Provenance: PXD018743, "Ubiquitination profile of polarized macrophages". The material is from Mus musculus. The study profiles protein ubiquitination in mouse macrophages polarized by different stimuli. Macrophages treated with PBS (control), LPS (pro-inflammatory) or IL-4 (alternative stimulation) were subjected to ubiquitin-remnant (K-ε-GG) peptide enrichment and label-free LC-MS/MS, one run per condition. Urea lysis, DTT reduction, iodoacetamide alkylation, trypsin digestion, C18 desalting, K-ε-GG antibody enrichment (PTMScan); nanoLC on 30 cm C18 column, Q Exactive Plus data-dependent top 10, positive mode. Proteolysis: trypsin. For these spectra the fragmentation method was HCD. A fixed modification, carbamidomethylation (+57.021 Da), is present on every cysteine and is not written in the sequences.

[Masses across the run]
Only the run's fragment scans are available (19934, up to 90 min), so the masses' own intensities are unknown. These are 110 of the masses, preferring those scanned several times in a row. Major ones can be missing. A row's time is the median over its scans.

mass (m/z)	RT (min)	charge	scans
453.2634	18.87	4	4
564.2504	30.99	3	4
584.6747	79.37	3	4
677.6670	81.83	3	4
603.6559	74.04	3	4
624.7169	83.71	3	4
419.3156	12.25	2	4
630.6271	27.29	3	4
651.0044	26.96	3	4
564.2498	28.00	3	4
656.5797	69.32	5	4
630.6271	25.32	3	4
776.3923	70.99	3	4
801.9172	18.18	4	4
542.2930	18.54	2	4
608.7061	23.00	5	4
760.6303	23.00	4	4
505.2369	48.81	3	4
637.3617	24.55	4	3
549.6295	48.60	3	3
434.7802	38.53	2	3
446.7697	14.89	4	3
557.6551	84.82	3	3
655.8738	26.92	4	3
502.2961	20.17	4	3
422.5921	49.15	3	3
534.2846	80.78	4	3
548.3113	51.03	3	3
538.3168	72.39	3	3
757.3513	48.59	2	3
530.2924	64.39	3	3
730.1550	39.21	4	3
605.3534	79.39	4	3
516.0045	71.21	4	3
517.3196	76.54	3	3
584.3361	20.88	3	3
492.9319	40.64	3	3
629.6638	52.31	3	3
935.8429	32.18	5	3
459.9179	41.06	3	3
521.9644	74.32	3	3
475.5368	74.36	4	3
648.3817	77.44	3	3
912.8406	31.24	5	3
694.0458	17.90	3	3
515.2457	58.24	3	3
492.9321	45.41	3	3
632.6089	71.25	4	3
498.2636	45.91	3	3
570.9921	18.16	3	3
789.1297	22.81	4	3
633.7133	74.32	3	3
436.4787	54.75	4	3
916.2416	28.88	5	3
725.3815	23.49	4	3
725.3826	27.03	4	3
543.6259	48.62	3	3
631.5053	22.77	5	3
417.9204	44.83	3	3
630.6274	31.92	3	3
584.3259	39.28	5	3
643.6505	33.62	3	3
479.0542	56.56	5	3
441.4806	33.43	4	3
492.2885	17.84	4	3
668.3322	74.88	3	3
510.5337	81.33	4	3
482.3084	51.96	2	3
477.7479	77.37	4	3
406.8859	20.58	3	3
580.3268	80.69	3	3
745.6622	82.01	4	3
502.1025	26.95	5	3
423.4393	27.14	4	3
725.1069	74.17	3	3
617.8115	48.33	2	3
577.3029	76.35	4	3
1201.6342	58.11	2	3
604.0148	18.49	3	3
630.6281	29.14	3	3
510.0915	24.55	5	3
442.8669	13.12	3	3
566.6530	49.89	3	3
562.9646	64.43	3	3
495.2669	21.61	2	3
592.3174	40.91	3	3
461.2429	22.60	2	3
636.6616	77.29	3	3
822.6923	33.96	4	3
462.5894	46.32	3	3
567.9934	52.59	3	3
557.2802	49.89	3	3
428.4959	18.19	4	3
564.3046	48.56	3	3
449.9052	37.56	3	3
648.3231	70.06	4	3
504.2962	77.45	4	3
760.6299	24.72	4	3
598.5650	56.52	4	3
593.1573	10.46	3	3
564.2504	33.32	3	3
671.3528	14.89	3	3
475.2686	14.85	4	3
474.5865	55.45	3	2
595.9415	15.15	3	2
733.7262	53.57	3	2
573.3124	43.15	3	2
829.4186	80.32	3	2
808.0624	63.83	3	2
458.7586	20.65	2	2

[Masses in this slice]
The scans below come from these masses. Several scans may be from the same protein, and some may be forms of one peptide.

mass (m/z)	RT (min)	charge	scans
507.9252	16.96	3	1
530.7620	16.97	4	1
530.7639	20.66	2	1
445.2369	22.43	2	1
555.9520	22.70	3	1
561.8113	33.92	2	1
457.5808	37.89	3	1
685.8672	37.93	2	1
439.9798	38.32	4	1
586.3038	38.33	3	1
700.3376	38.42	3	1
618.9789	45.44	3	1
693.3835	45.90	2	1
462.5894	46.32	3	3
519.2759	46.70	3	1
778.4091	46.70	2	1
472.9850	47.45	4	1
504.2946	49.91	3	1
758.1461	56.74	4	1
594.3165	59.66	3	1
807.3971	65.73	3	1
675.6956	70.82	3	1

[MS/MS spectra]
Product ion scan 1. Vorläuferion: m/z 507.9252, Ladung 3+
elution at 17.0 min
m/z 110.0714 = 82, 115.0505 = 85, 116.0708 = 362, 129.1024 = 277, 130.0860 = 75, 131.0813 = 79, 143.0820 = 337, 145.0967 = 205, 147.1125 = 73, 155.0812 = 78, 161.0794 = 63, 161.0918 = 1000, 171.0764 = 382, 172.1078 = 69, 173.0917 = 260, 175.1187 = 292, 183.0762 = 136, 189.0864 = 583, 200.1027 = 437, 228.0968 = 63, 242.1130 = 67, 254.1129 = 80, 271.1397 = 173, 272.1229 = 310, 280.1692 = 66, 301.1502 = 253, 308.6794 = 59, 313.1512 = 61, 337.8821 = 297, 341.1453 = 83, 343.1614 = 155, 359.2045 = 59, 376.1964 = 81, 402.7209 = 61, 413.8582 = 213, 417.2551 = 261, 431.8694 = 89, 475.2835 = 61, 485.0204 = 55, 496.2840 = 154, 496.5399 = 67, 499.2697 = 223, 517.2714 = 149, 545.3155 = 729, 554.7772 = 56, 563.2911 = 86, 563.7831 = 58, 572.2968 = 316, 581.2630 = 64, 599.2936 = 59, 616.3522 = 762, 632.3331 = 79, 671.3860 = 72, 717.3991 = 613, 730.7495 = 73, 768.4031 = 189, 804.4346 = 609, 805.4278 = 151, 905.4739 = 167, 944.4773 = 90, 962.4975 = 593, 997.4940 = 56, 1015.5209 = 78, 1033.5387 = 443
Proposed peptide: TSTAQAGTSTAQK[+114.0429]R - 99%
Fragment matches: int(TA-CO) = 145.10, int(TA-H2O) = 155.08, a2 = 161.09, b2-H2O = 171.08, int(AQ-CO) = 172.11, int(TA) = 173.09, y1 = 175.12, b2 = 189.09, int(AQ) = 200.10, int(AQA) = 271.14, b3-H2O = 272.12, int(TAQ) = 301.15, y4²⁺ = 308.68, b4-H2O = 343.16, y5²⁺ = 359.20, y6²⁺ = 402.72, y2 = 417.26, y9²⁺ = 517.27, y3 = 545.32, y10-H2O²⁺ = 572.30, y4 = 616.35, y5 = 717.40, y6 = 804.43, y7 = 905.47, y8 = 962.50, y9-H2O = 1015.52, y9 = 1033.54

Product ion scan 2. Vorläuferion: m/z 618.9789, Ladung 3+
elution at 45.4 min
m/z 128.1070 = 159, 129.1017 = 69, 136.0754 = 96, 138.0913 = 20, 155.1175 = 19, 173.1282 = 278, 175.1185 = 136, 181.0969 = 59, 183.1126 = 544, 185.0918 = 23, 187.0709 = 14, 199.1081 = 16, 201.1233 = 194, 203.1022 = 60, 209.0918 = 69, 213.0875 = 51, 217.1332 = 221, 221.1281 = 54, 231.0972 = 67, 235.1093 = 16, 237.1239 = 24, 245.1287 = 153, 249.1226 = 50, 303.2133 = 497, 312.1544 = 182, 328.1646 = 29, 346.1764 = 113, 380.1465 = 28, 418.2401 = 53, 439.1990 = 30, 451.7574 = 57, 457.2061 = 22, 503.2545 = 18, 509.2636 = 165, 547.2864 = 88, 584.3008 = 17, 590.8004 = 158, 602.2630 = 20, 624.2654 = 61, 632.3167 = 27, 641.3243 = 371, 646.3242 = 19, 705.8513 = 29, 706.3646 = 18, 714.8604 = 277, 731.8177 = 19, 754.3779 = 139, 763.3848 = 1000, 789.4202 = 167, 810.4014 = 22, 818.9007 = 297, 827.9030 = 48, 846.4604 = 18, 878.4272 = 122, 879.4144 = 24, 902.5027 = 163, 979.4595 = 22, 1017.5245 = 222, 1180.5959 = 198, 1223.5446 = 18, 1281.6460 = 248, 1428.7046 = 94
Proposed peptide: VTEPFTYDLK[+114.0429]EDKR - 99%
Fragment matches: immonium Y = 136.08, a2 = 173.13, y1 = 175.12, b2-H2O = 183.11, b2 = 201.12, int(TE-CO) = 203.10, int(TE-H2O) = 213.09, int(PF-CO) = 217.13, int(FT-CO) = 221.13, int(TE) = 231.10, int(PF) = 245.13, int(FT) = 249.12, y2 = 303.21, b3-H2O = 312.15, int(PFT-H2O) = 328.16, int(PFT) = 346.18, int(TYD) = 380.15, y3 = 418.24, y6²⁺ = 451.76, y7²⁺ = 509.26, y4 = 547.29, y8²⁺ = 590.80, int(PFTYD) = 624.27, y9-H2O²⁺ = 632.32, y9²⁺ = 641.32, y10-H2O²⁺ = 705.85, y10²⁺ = 714.86, y11-H2O²⁺ = 754.38, y11²⁺ = 763.38, y5 = 789.42, y12-H2O²⁺ = 818.90, y12²⁺ = 827.90, y13²⁺ = 878.43, y6 = 902.50, y7 = 1017.52, y8 = 1180.60, y9 = 1281.65, y10 = 1428.70

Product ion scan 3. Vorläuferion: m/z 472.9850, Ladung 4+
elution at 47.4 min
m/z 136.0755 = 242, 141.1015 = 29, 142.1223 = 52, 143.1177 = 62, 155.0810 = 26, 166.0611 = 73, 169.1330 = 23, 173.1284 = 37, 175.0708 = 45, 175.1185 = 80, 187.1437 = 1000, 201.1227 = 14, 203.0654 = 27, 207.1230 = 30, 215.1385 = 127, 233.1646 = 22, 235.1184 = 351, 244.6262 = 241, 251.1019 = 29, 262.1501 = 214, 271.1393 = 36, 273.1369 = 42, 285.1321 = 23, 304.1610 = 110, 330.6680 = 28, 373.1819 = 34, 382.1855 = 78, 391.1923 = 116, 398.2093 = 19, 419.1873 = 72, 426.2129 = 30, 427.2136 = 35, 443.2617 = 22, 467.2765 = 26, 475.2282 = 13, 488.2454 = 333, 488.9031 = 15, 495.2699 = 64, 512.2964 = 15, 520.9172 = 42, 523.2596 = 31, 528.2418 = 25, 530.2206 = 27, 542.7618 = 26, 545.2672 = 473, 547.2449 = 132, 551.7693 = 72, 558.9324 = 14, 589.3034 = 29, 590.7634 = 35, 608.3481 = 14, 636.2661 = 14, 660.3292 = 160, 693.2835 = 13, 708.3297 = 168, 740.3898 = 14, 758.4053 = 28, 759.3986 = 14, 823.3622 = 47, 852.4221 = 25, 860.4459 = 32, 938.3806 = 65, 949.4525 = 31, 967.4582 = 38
Proposed peptide: TLPHFIK[+114.0429]DDYGPESR - 99%
Fragment matches: immonium Y = 136.08, int(GP) = 155.08, y1 = 175.12, a2 = 187.14, int(PH-CO) = 207.12, b2 = 215.14, int(PH) = 235.12, y4²⁺ = 244.63, y2 = 262.15, y5²⁺ = 273.14, int(HF) = 285.13, y3-H2O = 373.18, int(PHF) = 382.19, y3 = 391.19, y4 = 488.25, int(LPHF) = 495.27, y5-NH3 = 528.24, y5 = 545.27, y13³⁺ = 558.93, y9²⁺ = 590.76, y6 = 708.33, y7 = 823.36, y8 = 938.38

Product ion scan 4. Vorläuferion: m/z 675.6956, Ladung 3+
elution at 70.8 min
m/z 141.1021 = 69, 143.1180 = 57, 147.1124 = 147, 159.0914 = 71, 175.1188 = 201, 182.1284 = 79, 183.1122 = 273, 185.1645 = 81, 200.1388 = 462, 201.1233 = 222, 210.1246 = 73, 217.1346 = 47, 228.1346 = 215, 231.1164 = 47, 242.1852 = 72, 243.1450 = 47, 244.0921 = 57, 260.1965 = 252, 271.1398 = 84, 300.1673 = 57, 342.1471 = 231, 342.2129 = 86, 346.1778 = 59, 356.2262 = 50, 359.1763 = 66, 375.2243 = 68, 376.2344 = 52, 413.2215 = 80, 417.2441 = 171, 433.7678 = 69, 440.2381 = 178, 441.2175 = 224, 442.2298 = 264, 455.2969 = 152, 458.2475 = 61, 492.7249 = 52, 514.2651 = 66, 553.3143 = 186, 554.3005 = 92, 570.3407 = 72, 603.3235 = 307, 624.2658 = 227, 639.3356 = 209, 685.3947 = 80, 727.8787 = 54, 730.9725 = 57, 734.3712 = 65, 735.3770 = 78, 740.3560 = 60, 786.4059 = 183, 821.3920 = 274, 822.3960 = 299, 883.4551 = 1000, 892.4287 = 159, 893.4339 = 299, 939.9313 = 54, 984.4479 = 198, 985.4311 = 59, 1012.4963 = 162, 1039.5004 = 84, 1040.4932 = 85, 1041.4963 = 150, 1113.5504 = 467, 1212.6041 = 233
Proposed peptide: QVMVLK[+114.0429]VTEPFTYDLK - 99%
Fragment matches: y1 = 147.11, int(VT-H2O) = 183.11, a2 = 200.14, int(VT) = 201.12, b2-H2O = 210.12, b2 = 228.13, int(VM) = 231.12, y2-H2O = 242.19, y2 = 260.20, b3-NH3 = 342.15, int(K[+114.0429]V) = 342.21, int(PFT) = 346.18, int(LK[+114.0429]) = 356.23, b3 = 359.18, y3 = 375.22, b4-H2O = 440.24, b4-NH3 = 441.22, y7²⁺ = 442.23, int(VLK[+114.0429]) = 455.30, b4 = 458.25, b5-H2O = 553.31, b5-NH3 = 554.30, int(PFTYD) = 624.27, y5 = 639.34, y11²⁺ = 727.88, y6 = 786.41, y7 = 883.46, y8 = 1012.50, y9 = 1113.55, y10 = 1212.60

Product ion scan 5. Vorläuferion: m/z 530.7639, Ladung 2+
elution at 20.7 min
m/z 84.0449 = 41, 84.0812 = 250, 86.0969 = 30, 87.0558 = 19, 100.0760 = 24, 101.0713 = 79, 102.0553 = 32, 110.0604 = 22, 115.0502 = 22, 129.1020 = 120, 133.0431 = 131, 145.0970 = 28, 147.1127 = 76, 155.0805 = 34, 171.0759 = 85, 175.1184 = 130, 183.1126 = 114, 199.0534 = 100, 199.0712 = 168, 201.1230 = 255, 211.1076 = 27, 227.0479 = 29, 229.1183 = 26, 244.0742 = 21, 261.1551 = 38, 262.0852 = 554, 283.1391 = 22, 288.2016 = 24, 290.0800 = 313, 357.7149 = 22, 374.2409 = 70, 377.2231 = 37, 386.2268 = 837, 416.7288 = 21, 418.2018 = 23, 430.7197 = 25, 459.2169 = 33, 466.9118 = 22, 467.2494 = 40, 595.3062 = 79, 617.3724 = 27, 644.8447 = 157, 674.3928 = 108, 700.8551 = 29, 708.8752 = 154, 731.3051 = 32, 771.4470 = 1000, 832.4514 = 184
Proposed peptide: CEPGSK[+114.0429]LR - 99%
Fragment matches: immonium E-H2O = 84.04, immonium L/I = 86.10, immonium E = 102.06, a1 = 133.04, int(PG) = 155.08, y1 = 175.12, a2 = 262.09, y2 = 288.20, b2 = 290.08, y6-H2O²⁺ = 377.22, y6²⁺ = 386.23, y4 = 617.37, y5 = 674.39, y6 = 771.45

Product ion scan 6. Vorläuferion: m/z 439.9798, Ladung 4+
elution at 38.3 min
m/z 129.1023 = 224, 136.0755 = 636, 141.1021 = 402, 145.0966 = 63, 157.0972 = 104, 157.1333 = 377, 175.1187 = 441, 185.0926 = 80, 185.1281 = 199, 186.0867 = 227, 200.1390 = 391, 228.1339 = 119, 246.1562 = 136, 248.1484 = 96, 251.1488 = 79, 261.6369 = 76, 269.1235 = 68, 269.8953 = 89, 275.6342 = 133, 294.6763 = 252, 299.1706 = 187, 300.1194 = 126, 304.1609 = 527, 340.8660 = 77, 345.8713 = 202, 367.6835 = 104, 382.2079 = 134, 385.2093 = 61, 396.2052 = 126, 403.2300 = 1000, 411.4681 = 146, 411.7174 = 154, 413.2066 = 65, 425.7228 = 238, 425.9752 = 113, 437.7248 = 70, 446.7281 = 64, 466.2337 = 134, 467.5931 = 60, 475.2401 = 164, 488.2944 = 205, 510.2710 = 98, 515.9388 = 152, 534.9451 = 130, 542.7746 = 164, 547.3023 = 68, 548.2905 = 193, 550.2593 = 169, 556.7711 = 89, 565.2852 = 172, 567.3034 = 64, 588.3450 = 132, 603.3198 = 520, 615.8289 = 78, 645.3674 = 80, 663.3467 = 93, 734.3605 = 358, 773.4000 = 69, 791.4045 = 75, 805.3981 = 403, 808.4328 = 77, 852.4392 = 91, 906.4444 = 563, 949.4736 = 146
Proposed peptide: PSDLHLQTGYK[+114.0429]VER - 99%
Fragment matches: immonium Y = 136.08, a2 = 157.10, y1 = 175.12, b2 = 185.09, b5²⁺ = 275.63, b3 = 300.12, y2 = 304.16, a4 = 385.21, b7²⁺ = 396.21, y3 = 403.23, b4 = 413.21, b8-H2O²⁺ = 437.72, b8²⁺ = 446.73, b9-H2O²⁺ = 466.23, b9²⁺ = 475.24, b5 = 550.26, b10²⁺ = 556.77, y4 = 645.37, b6 = 663.35, b7-H2O = 773.40, b7 = 791.40, y5 = 808.43, b9 = 949.47

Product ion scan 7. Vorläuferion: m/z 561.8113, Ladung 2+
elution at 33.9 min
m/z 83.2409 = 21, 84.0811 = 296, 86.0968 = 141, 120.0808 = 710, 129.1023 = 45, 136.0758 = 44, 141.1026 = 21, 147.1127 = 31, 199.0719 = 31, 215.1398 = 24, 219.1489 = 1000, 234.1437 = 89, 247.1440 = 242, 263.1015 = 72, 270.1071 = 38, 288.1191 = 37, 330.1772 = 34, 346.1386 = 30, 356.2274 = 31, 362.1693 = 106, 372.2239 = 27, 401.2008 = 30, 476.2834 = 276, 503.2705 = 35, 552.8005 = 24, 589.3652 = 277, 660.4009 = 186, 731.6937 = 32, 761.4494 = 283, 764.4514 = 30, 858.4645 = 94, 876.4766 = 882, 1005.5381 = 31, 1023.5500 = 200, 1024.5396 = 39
Proposed peptide: VFDTALK[+114.0429]SK - 99%
Fragment matches: immonium K-NH3 = 84.08, immonium L/I = 86.10, immonium F = 120.08, y1-H2O = 129.10, y1 = 147.11, a2 = 219.15, y2 = 234.14, b2 = 247.14, int(FD) = 263.10, int(DTA-H2O) = 270.11, int(DTA) = 288.12, int(K[+114.0429]S) = 330.18, int(LK[+114.0429]) = 356.23, b3 = 362.17, y6-H2O²⁺ = 372.22, int(DTAL) = 401.20, y3 = 476.28, y8-H2O²⁺ = 503.27, p-H2O²⁺ = 552.80, y4 = 589.37, y5 = 660.40, y6 = 761.45, y7-H2O = 858.46, y7 = 876.48, y8-H2O = 1005.54, y8 = 1023.55

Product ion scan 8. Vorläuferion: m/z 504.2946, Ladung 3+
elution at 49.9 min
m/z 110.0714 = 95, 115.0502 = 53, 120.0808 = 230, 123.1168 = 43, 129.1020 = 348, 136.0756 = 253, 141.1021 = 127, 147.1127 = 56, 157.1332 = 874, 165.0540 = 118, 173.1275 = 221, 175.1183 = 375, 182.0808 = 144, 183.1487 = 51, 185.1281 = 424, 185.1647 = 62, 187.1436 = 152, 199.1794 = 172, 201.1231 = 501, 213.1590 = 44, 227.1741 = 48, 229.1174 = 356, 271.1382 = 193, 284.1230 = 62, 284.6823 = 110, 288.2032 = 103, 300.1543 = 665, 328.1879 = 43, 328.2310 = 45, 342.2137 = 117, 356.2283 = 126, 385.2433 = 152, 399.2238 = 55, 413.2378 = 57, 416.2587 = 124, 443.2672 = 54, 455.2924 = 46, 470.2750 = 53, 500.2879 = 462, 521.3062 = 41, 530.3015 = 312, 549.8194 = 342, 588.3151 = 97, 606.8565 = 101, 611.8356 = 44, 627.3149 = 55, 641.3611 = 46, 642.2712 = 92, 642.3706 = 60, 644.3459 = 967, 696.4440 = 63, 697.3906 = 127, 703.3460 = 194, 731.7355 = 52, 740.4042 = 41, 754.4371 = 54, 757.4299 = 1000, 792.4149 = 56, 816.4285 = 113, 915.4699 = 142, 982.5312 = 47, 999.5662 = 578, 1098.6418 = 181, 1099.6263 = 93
Proposed peptide: LADIVK[+114.0429]INNQLR - 99%
Fragment matches: a2 = 157.13, y1 = 175.12, b2 = 185.13, int(IV-CO) = 185.16, int(DI-CO) = 201.12, int(IV) = 213.16, int(DI) = 229.12, y2 = 288.20, b3 = 300.15, int(DIV) = 328.19, int(K[+114.0429]I-CO) = 328.23, int(VK[+114.0429]) = 342.21, int(K[+114.0429]I) = 356.23, a4 = 385.24, int(ADIV) = 399.22, b4 = 413.24, y3 = 416.26, int(IVK[+114.0429]) = 455.29, y7²⁺ = 500.29, y4 = 530.30, y8²⁺ = 549.82, y5-NH3 = 627.31, y5 = 644.35, y6-NH3 = 740.40, b6 = 754.44, y6 = 757.43, y7-NH3 = 982.53, y7 = 999.57, y8 = 1098.64

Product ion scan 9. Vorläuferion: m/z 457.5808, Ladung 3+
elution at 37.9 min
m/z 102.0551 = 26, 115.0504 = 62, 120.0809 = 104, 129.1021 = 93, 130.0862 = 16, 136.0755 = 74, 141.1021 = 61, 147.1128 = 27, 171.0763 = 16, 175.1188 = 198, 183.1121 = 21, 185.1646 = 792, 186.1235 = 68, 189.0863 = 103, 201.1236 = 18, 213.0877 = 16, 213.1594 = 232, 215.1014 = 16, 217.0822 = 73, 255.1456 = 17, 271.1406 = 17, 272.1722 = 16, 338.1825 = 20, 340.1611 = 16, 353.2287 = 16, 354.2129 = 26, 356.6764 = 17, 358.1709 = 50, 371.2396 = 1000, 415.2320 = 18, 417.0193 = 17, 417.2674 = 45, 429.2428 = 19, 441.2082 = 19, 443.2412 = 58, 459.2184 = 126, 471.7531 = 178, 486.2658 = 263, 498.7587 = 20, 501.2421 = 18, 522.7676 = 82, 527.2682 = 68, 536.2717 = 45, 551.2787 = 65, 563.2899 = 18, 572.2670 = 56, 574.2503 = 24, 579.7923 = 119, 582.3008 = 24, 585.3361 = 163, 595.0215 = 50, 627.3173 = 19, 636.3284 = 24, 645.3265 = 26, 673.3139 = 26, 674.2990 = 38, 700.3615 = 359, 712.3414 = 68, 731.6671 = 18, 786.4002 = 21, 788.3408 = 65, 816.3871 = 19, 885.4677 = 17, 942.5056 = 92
Proposed peptide: VLSEK[+114.0429]DVDPVR - 99%
Fragment matches: immonium E = 102.06, y1 = 175.12, int(LS-H2O) = 183.11, a2 = 185.16, y3²⁺ = 186.12, int(SE-CO) = 189.09, int(LS) = 201.12, int(DP) = 213.09, b2 = 213.16, int(DV) = 215.10, int(SE) = 217.08, y3-H2O = 353.23, y3-NH3 = 354.21, int(K[+114.0429]D) = 358.17, y3 = 371.24, int(SEK[+114.0429]-H2O) = 441.21, b7²⁺ = 443.24, int(SEK[+114.0429]) = 459.22, y7²⁺ = 471.75, y4 = 486.27, y8-H2O²⁺ = 527.27, y8²⁺ = 536.27, int(K[+114.0429]DVD) = 572.27, int(SEK[+114.0429]D) = 574.25, y9²⁺ = 579.79, y5 = 585.34, y10²⁺ = 636.33, y6 = 700.36, b6 = 786.40, b7 = 885.47, y7 = 942.51

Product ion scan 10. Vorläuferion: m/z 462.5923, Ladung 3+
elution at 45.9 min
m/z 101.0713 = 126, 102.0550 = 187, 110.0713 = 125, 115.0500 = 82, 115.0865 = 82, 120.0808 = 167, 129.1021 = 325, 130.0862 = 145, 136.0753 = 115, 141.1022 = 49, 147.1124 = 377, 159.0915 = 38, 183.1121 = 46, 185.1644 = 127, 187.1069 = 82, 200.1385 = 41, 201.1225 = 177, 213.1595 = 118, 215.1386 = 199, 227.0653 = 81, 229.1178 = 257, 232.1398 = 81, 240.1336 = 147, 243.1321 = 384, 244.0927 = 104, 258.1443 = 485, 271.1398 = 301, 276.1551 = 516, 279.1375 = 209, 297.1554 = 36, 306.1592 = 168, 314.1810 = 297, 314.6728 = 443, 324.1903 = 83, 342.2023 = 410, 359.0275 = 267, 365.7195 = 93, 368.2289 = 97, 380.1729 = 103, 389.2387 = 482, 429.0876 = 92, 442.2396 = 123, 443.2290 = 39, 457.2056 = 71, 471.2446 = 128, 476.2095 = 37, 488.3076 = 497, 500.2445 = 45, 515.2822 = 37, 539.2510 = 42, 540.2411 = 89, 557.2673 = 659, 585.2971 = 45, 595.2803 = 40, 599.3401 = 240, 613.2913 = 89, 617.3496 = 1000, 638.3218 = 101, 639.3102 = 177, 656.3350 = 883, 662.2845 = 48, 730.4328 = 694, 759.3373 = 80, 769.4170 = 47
Proposed peptide: AK[+114.0429]QDVIEVIEK - 99%
Fragment matches: immonium Q = 101.07, immonium E = 102.06, y1-H2O = 129.10, y1-NH3 = 130.09, y1 = 147.11, int(VI-CO) = 185.16, int(EV-CO) = 201.12, int(VI) = 213.16, int(IE-CO) = 215.14, int(EV) = 229.12, int(IE) = 243.13, int(QD) = 244.09, y2-H2O = 258.14, y2 = 276.16, b4²⁺ = 279.14, b2-NH3 = 297.16, b2 = 314.18, int(VIE-H2O) = 324.19, int(VIE) = 342.20, y6²⁺ = 365.72, y3 = 389.24, b3 = 442.24, int(EVIE) = 471.24, y4 = 488.31, b4-H2O = 539.25, b4-NH3 = 540.24, b4 = 557.27, int(K[+114.0429]QDV) = 585.30, y5-H2O = 599.34, y5 = 617.35, b5-H2O = 638.32, b5-NH3 = 639.31, b5 = 656.34, y6 = 730.43, b6 = 769.42

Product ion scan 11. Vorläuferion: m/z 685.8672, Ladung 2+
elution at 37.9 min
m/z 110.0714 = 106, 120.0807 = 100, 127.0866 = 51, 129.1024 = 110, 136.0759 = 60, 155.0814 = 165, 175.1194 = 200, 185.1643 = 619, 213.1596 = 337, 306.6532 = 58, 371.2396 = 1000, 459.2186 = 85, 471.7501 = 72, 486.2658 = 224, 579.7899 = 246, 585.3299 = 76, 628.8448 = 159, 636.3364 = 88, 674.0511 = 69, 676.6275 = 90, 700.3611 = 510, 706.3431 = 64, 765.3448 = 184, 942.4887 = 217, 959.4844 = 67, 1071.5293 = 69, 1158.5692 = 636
The same neutral mass as scan 9, at another charge and at about the same time. Shared peaks include scan 9's y3, y4, y5, y6, y7, y7²⁺, y9²⁺ and y10²⁺.
Proposed peptide: VLSEK[+114.0429]DVDPVR - 99%
Fragment matches: y1 = 175.12, a2 = 185.16, b2 = 213.16, y3 = 371.24, int(SEK[+114.0429]) = 459.22, y7²⁺ = 471.75, y4 = 486.27, y9²⁺ = 579.79, y5 = 585.33, y10²⁺ = 636.34, y6 = 700.36, y7 = 942.49, y8 = 1071.53, y9 = 1158.57

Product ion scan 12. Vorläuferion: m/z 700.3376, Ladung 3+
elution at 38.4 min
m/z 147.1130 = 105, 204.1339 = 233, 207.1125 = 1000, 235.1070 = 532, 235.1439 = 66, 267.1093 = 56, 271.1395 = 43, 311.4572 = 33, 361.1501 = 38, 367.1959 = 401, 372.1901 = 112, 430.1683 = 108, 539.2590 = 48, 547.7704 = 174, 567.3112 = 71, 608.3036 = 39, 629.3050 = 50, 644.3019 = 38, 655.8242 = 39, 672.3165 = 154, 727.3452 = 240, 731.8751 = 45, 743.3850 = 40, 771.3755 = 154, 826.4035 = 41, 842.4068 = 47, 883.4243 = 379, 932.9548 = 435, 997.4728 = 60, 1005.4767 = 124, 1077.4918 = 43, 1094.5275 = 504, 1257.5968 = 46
Proposed peptide: AYVK[+114.0429]EHYPNGVCTVYGK - 99%
Fragment matches: y1 = 147.11, y2 = 204.13, a2 = 207.11, b2 = 235.11, int(EH) = 267.11, int(NGV) = 271.14, y3 = 367.20, int(K[+114.0429]E) = 372.19, int(EHY) = 430.17, y10-NH3²⁺ = 539.26, y10²⁺ = 547.77, y5 = 567.31, y11²⁺ = 629.31, y6 = 727.35, y7 = 826.40, b6 = 842.41, y8 = 883.42, y15²⁺ = 932.95, y9 = 997.47, b7 = 1005.48, y10-NH3 = 1077.49, y10 = 1094.53, y11 = 1257.60

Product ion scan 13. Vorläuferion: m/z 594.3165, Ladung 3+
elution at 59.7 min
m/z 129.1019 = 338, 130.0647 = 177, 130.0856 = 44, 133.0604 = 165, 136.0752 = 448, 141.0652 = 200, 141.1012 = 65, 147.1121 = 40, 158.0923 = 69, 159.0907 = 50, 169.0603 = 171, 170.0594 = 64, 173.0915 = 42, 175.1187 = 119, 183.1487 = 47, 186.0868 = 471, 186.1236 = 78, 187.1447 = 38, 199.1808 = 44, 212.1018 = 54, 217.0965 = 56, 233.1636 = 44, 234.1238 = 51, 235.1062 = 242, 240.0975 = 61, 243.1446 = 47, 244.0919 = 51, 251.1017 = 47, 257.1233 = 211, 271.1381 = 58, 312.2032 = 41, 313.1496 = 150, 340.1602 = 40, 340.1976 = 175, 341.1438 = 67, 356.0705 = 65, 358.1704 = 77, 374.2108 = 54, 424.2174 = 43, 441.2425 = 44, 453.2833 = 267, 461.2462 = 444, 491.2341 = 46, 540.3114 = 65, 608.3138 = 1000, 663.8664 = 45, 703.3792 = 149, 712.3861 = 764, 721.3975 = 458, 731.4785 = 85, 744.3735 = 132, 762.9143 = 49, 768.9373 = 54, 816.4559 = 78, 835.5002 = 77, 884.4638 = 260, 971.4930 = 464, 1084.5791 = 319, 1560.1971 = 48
Proposed peptide: ANATPK[+114.0429]ISYLFSQAR - 99%
Fragment matches: immonium Y = 136.08, a2 = 158.09, b2-NH3 = 169.06, int(AT) = 173.09, y1 = 175.12, b2 = 186.09, int(FS-H2O) = 217.10, int(FS) = 235.11, b3-NH3 = 240.10, int(SY) = 251.10, b3 = 257.12, int(PK[+114.0429]-CO) = 312.20, b4-H2O = 340.16, int(PK[+114.0429]) = 340.20, b4-NH3 = 341.14, b4 = 358.17, y3 = 374.21, int(TPK[+114.0429]) = 441.24, int(PK[+114.0429]I) = 453.28, y4 = 461.25, int(PK[+114.0429]IS) = 540.31, y5 = 608.31, y10²⁺ = 663.87, y6-H2O = 703.38, y11²⁺ = 712.39, y6 = 721.40, y12²⁺ = 762.91, int(PK[+114.0429]ISYL) = 816.46, y7 = 884.46, y8 = 971.49, y9 = 1084.58

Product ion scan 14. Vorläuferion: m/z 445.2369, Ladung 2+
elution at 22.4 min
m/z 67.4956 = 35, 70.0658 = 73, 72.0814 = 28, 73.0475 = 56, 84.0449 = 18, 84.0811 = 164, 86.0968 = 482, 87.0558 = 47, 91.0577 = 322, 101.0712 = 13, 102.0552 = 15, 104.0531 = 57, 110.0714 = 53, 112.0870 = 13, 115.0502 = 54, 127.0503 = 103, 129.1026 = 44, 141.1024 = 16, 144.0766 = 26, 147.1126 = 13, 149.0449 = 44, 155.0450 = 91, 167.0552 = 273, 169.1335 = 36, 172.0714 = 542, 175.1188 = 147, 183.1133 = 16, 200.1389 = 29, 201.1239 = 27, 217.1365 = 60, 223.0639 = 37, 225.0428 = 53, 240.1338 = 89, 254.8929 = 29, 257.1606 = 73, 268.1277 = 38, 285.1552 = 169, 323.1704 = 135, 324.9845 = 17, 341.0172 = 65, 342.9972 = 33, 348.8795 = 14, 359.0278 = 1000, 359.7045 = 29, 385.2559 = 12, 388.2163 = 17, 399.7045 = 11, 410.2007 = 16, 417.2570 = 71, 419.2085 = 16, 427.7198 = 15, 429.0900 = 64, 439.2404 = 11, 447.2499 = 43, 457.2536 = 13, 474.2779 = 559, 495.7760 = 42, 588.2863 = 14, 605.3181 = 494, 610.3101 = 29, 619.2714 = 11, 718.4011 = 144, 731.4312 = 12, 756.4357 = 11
Proposed peptide: GNLMGK[+114.0429]R - 98%
Fragment matches: immonium L/I = 86.10, immonium N = 87.06, immonium M = 104.05, immonium R-NH3 = 112.09, a2 = 144.08, b2-NH3 = 155.05, b2 = 172.07, y1 = 175.12, a3 = 257.16, b3-NH3 = 268.13, b3 = 285.16, y5²⁺ = 359.70, y2 = 417.26, y3-NH3 = 457.25, y3 = 474.28, y4-NH3 = 588.29, y4 = 605.32, y5 = 718.40

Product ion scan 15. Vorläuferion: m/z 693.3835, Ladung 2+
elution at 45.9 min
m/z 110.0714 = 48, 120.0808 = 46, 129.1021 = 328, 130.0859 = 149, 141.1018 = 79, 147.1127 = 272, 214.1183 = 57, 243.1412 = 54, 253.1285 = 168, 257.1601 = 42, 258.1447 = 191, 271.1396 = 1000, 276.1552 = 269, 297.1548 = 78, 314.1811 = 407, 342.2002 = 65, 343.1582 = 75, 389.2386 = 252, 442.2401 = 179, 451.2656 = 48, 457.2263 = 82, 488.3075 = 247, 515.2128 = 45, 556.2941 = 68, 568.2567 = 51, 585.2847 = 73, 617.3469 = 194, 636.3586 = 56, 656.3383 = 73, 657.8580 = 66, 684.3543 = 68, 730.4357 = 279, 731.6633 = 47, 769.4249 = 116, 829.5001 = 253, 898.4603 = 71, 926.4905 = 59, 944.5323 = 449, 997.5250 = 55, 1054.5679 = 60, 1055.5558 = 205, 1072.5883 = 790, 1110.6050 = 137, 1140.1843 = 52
Same neutral mass as scan 10, at another charge and at about the same time. The peaks in common include that scan's b5, b6, y1, y2, y3, y4, y5 and y6.
Proposed peptide: AK[+114.0429]QDVIEVIEK - 99%
Fragment matches: y1-H2O = 129.10, y1-NH3 = 130.09, y1 = 147.11, y2-H2O = 258.14, y2 = 276.16, b2-NH3 = 297.15, b2 = 314.18, int(VIE) = 342.20, int(QDV) = 343.16, y3 = 389.24, b3 = 442.24, int(DVIE) = 457.23, y4 = 488.31, y5 = 617.35, b5 = 656.34, y10²⁺ = 657.86, y6 = 730.44, b6 = 769.42, y7 = 829.50, b7 = 898.46, y8 = 944.53, b8 = 997.53, y9-H2O = 1054.57, y9-NH3 = 1055.56, y9 = 1072.59, b9 = 1110.61

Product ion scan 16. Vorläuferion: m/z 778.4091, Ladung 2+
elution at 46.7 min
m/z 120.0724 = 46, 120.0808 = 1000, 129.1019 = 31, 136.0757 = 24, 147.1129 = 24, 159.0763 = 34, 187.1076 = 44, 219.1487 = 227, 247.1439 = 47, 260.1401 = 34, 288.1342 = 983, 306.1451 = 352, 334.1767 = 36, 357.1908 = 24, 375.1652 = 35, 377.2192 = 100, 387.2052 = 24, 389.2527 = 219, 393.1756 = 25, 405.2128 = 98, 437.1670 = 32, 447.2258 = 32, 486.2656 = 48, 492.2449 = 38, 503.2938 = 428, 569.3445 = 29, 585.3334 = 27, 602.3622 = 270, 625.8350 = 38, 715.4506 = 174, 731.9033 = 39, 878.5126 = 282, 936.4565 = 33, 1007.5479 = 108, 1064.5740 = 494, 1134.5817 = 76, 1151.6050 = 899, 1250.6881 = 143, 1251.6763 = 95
Proposed peptide: GTFVSGEYLVNK[+114.0429]K - 99%
Fragment matches: immonium F = 120.08, y1-H2O = 129.10, immonium Y = 136.08, y1 = 147.11, b2 = 159.08, int(VS) = 187.11, int(FV-CO) = 219.15, int(FV) = 247.14, b3-H2O = 288.13, b3 = 306.15, int(FVS) = 334.18, int(NK[+114.0429]) = 357.19, a4 = 377.22, b4-H2O = 387.21, y2 = 389.25, b4 = 405.21, int(SGEY) = 437.17, y3-NH3 = 486.27, b5 = 492.24, y3 = 503.29, int(LVNK[+114.0429]) = 569.34, y4-NH3 = 585.33, y4 = 602.36, y10²⁺ = 625.84, y5 = 715.45, y6 = 878.51, y7 = 1007.55, y8 = 1064.57, y9-NH3 = 1134.58, y9 = 1151.61

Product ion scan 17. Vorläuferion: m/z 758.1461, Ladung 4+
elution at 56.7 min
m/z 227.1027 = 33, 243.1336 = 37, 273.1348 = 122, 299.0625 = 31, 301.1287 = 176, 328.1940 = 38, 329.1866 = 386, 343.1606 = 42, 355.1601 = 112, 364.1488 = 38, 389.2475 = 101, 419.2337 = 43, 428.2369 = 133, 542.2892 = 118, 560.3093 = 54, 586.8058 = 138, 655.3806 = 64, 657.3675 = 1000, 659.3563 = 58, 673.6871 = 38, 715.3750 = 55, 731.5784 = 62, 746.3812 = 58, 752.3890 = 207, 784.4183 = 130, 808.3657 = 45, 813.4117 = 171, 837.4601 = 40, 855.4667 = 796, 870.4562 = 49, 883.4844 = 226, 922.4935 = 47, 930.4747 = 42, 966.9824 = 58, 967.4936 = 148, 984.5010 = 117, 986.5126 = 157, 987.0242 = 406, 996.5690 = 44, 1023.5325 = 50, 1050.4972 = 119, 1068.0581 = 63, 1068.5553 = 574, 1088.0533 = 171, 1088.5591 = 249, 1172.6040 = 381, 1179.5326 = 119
Proposed peptide: AKQDVIEVIEK[+114.0429]AHNNELEPTPGNTLR - 90%
Fragment matches: int(EP) = 227.10, int(IE) = 243.13, b3 = 328.19, y6²⁺ = 329.19, int(QDV) = 343.16, y3 = 389.25, y8-H2O²⁺ = 419.23, y8²⁺ = 428.24, b5 = 542.29, y5 = 560.31, b6 = 655.38, y6 = 657.37, b7 = 784.42, y8-H2O = 837.46, y8 = 855.47, b8 = 883.48, b16²⁺ = 966.98, y9-NH3 = 967.49, y9 = 984.50, b9 = 996.57, b17²⁺ = 1023.53, b18²⁺ = 1088.05, b18²⁺+i = 1088.56

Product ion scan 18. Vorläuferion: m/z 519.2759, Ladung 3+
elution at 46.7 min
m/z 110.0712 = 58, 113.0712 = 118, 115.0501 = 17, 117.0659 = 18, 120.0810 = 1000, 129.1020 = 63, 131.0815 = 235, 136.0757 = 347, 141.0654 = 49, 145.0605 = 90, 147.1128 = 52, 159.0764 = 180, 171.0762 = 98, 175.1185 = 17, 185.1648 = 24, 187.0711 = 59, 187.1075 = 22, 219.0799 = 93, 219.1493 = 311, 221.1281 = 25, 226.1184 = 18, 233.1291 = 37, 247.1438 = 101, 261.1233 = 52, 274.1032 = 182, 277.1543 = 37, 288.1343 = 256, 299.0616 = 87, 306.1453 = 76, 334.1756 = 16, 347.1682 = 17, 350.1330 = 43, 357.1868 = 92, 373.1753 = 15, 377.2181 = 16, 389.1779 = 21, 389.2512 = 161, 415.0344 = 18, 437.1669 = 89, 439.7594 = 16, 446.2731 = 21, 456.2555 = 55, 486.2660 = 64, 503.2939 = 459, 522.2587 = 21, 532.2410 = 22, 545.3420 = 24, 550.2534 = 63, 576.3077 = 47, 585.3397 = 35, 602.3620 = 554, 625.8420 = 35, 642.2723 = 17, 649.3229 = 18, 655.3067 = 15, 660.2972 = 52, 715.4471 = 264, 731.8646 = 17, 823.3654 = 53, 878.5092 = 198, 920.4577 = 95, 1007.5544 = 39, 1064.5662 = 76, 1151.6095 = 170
The same neutral mass as scan 16, in a different charge state and at about the same time. The peaks in common include scan 16's y3, y4, y5, y6, y7, y8, y9 and y10²⁺.
Proposed peptide: GTFVSGEYLVNK[+114.0429]K - 99%
Fragment matches: int(SG-CO) = 117.07, immonium F = 120.08, y1-H2O = 129.10, a2 = 131.08, immonium Y = 136.08, b2-H2O = 141.07, int(SG) = 145.06, y1 = 147.11, b2 = 159.08, int(GE) = 187.07, int(VS) = 187.11, int(FV-CO) = 219.15, int(FV) = 247.14, int(SGE) = 274.10, int(YL) = 277.15, b3-H2O = 288.13, b3 = 306.15, int(FVS) = 334.18, int(GEY) = 350.13, int(NK[+114.0429]) = 357.19, int(VSGE) = 373.18, y2 = 389.25, int(SGEY) = 437.17, y6²⁺ = 439.76, int(VNK[+114.0429]) = 456.26, y3-NH3 = 486.27, y3 = 503.29, y9²⁺ = 576.31, y4-NH3 = 585.34, y4 = 602.36, y10²⁺ = 625.84, b7-H2O = 660.30, y5 = 715.45, b8-H2O = 823.37, y6 = 878.51, y7 = 1007.55, y8 = 1064.57, y9 = 1151.61

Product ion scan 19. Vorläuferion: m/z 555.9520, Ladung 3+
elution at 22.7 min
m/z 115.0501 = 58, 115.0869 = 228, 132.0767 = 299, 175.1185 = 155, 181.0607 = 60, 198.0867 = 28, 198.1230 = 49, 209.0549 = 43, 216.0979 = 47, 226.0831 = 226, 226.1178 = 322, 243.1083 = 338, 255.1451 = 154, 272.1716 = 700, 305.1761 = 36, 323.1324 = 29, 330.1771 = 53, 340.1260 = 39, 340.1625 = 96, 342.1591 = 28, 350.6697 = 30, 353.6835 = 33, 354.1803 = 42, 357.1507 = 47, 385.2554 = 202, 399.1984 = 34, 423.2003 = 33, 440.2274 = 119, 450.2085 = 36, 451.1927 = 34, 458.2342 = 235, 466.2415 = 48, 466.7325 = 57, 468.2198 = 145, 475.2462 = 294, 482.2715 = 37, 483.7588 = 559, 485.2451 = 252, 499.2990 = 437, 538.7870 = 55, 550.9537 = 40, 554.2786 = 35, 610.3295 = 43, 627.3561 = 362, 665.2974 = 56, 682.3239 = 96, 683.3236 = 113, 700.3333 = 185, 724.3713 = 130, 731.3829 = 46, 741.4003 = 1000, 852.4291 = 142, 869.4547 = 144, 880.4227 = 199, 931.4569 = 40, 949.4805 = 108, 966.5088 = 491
Proposed peptide: NQK[+114.0429]SQPQNQNIPR - 99%
Fragment matches: y1 = 175.12, int(SQ-H2O) = 198.09, int(QP-CO) = 198.12, int(SQ) = 216.10, b2-NH3 = 226.08, int(QP) = 226.12, b2 = 243.11, y2-NH3 = 255.15, y2 = 272.17, int(K[+114.0429]S) = 330.18, int(PQN) = 340.16, b5-NH3²⁺ = 342.16, b5²⁺ = 350.67, int(NQN) = 357.15, y3 = 385.26, b6²⁺ = 399.20, int(QK[+114.0429]S-H2O) = 440.23, int(QK[+114.0429]S) = 458.23, b3-NH3 = 468.22, y8-NH3²⁺ = 475.25, y4-NH3 = 482.27, y8²⁺ = 483.76, b3 = 485.25, y4 = 499.30, y5-NH3 = 610.33, y5 = 627.36, b5-H2O = 682.32, b5 = 700.33, y6-NH3 = 724.37, y6 = 741.40, y7-NH3 = 852.43, y7 = 869.45, y8-NH3 = 949.48, y8 = 966.51

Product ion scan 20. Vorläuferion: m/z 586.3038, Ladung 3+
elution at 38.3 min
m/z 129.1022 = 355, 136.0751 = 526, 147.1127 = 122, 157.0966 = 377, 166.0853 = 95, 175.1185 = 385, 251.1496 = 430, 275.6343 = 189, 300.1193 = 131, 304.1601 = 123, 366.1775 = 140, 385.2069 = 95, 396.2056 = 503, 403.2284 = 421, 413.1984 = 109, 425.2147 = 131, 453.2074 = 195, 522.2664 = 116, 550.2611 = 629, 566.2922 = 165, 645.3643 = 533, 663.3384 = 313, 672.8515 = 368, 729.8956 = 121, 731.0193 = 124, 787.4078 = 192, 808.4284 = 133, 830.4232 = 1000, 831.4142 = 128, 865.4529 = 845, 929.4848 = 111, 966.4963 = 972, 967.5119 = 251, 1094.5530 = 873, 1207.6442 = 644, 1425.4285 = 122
Same neutral mass as scan 6, in a different charge state and at about the same time. The peaks in common include that scan's b5²⁺, b6, b7²⁺, y1, y2, y3, y4 and y5.
Proposed peptide: PSDLHLQTGYK[+114.0429]VER - 99%
Fragment matches: immonium Y = 136.08, a2 = 157.10, y1 = 175.12, int(LH) = 251.15, b5²⁺ = 275.63, b3 = 300.12, y2 = 304.16, int(DLH) = 366.18, a4 = 385.21, b7²⁺ = 396.21, y3 = 403.23, b4 = 413.20, int(SDLH) = 453.21, a5 = 522.27, b5 = 550.26, y4 = 645.36, b6 = 663.34, y10²⁺ = 672.85, y5 = 808.43, y13²⁺ = 830.42, y6 = 865.45, y7 = 966.50, y8 = 1094.55, y9 = 1207.64

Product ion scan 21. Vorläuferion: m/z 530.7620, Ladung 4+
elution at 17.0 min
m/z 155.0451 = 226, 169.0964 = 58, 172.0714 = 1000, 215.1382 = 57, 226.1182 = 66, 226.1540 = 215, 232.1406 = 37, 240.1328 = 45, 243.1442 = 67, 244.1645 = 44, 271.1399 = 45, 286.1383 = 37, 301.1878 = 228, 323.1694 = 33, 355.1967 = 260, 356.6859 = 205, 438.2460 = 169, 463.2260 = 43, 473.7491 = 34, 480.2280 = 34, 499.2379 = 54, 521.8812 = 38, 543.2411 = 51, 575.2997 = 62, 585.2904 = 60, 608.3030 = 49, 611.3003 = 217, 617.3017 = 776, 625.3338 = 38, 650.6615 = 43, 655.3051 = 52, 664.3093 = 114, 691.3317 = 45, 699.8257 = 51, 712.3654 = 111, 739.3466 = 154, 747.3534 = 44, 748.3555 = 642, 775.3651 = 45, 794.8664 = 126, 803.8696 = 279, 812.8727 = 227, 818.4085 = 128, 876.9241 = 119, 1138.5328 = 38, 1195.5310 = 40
Proposed peptide: GNVPKEPAK[+114.0429]EEDHHHGPK - 99%
Fragment matches: b2-NH3 = 155.05, int(PA) = 169.10, b2 = 172.07, y2-H2O = 226.15, b5-NH3²⁺ = 240.13, a3 = 243.14, y2 = 244.16, b3 = 271.14, y3 = 301.19, int(PKE) = 355.20, y6²⁺ = 356.69, y4 = 438.25, y15⁴⁺ = 463.23, y12³⁺ = 499.24, y9²⁺ = 543.24, y5 = 575.30, b6-NH3 = 608.30, y15³⁺ = 617.30, b6 = 625.33, y10-H2O²⁺ = 655.31, y10²⁺ = 664.31, y11²⁺ = 699.83, y6 = 712.37, y12-H2O²⁺ = 739.35, y12²⁺ = 748.36, y13-H2O²⁺ = 803.87, y13²⁺ = 812.87, y14²⁺ = 876.92

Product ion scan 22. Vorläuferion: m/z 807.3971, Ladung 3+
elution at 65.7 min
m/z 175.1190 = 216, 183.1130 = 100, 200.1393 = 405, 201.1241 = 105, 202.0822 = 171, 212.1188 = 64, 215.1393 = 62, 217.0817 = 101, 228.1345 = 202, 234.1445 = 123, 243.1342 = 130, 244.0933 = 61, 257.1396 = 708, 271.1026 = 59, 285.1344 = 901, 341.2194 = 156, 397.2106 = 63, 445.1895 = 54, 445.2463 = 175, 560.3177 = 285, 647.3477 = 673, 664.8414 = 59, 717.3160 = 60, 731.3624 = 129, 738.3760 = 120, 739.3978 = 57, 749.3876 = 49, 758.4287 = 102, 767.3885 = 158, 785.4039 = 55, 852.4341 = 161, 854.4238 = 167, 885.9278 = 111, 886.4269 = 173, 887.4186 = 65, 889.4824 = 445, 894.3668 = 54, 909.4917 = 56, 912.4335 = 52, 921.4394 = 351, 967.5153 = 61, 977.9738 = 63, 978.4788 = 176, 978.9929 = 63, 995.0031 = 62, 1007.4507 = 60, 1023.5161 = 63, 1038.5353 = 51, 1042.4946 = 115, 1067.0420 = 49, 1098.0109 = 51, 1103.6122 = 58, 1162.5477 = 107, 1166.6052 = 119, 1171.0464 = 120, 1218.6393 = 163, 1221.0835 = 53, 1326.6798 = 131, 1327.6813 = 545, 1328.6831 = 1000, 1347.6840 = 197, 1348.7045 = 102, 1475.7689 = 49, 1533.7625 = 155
Proposed peptide: SGGSSGGNLGLWEDTLK[+114.0429]SGGSLAR - 90%
Fragment matches: y1 = 175.12, b3 = 202.08, b4-H2O = 271.10, y8²⁺ = 445.25, y6 = 560.32, y7 = 647.35, b9 = 717.32, y13²⁺ = 767.39, y15²⁺ = 852.43, b11 = 887.42, y8 = 889.48, y10 = 1103.61, y11 = 1218.64, y12 = 1347.68, y13 = 1533.76

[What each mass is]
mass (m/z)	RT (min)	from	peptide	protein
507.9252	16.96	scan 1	TSTAQAGTSTAQK[+114.0429]R	Ifi204 (or a close relative)
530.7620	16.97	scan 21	GNVPKEPAK[+114.0429]EEDHHHGPK	Ifi204
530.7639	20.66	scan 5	CEPGSK[+114.0429]LR	Ifi204 (or a close relative)
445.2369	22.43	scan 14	GNLMGK[+114.0429]R	Polr2a
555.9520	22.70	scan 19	NQK[+114.0429]SQPQNQNIPR	Ifi204 (or a close relative)
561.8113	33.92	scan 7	VFDTALK[+114.0429]SK	Ifi204
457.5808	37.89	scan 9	VLSEK[+114.0429]DVDPVR	Polr2a
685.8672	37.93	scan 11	VLSEK[+114.0429]DVDPVR	Polr2a
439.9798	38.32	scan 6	PSDLHLQTGYK[+114.0429]VER	Polr2a
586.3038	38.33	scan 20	PSDLHLQTGYK[+114.0429]VER	Polr2a
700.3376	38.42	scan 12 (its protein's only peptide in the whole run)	AYVK[+114.0429]EHYPNGVCTVYGK	Capza2 (rests on one peptide)
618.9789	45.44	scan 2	VTEPFTYDLK[+114.0429]EDKR	Ifi204
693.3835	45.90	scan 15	AK[+114.0429]QDVIEVIEK	Polr2a
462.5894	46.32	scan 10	AK[+114.0429]QDVIEVIEK	Polr2a
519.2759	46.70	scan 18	GTFVSGEYLVNK[+114.0429]K	Ifi204
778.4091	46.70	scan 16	GTFVSGEYLVNK[+114.0429]K	Ifi204
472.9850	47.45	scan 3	TLPHFIK[+114.0429]DDYGPESR	Polr2a
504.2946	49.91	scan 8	LADIVK[+114.0429]INNQLR	Polr2a
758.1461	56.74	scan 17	AKQDVIEVIEK[+114.0429]AHNNELEPTPGNTLR	Polr2a
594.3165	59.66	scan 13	ANATPK[+114.0429]ISYLFSQAR	Ifi204
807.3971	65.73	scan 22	SGGSSGGNLGLWEDTLK[+114.0429]SGGSLAR	Gigyf1
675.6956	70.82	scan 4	QVMVLK[+114.0429]VTEPFTYDLK	Ifi204

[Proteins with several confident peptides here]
- Scans 1, 2, 4, 5, 7, 13, 16, 18, 19 and 21: 9 peptides of Interferon-activable protein 204 (Ifi204, P0DOV2). These scans cover residues 143-156, 208-220, 416-453, 470-478, 524-551 and 582-589 of its 619 residues. 3 of the peptides could also come from a close relative.
- Scans 3, 6, 8, 9, 10, 11, 14, 15, 17 and 20: 7 peptides of DNA-directed RNA polymerase II subunit RPB1 (Polr2a, P08775). These scans cover residues 280-291, 352-358, 435-448, 709-734, 806-820 and 1346-1356 of its 1970 residues.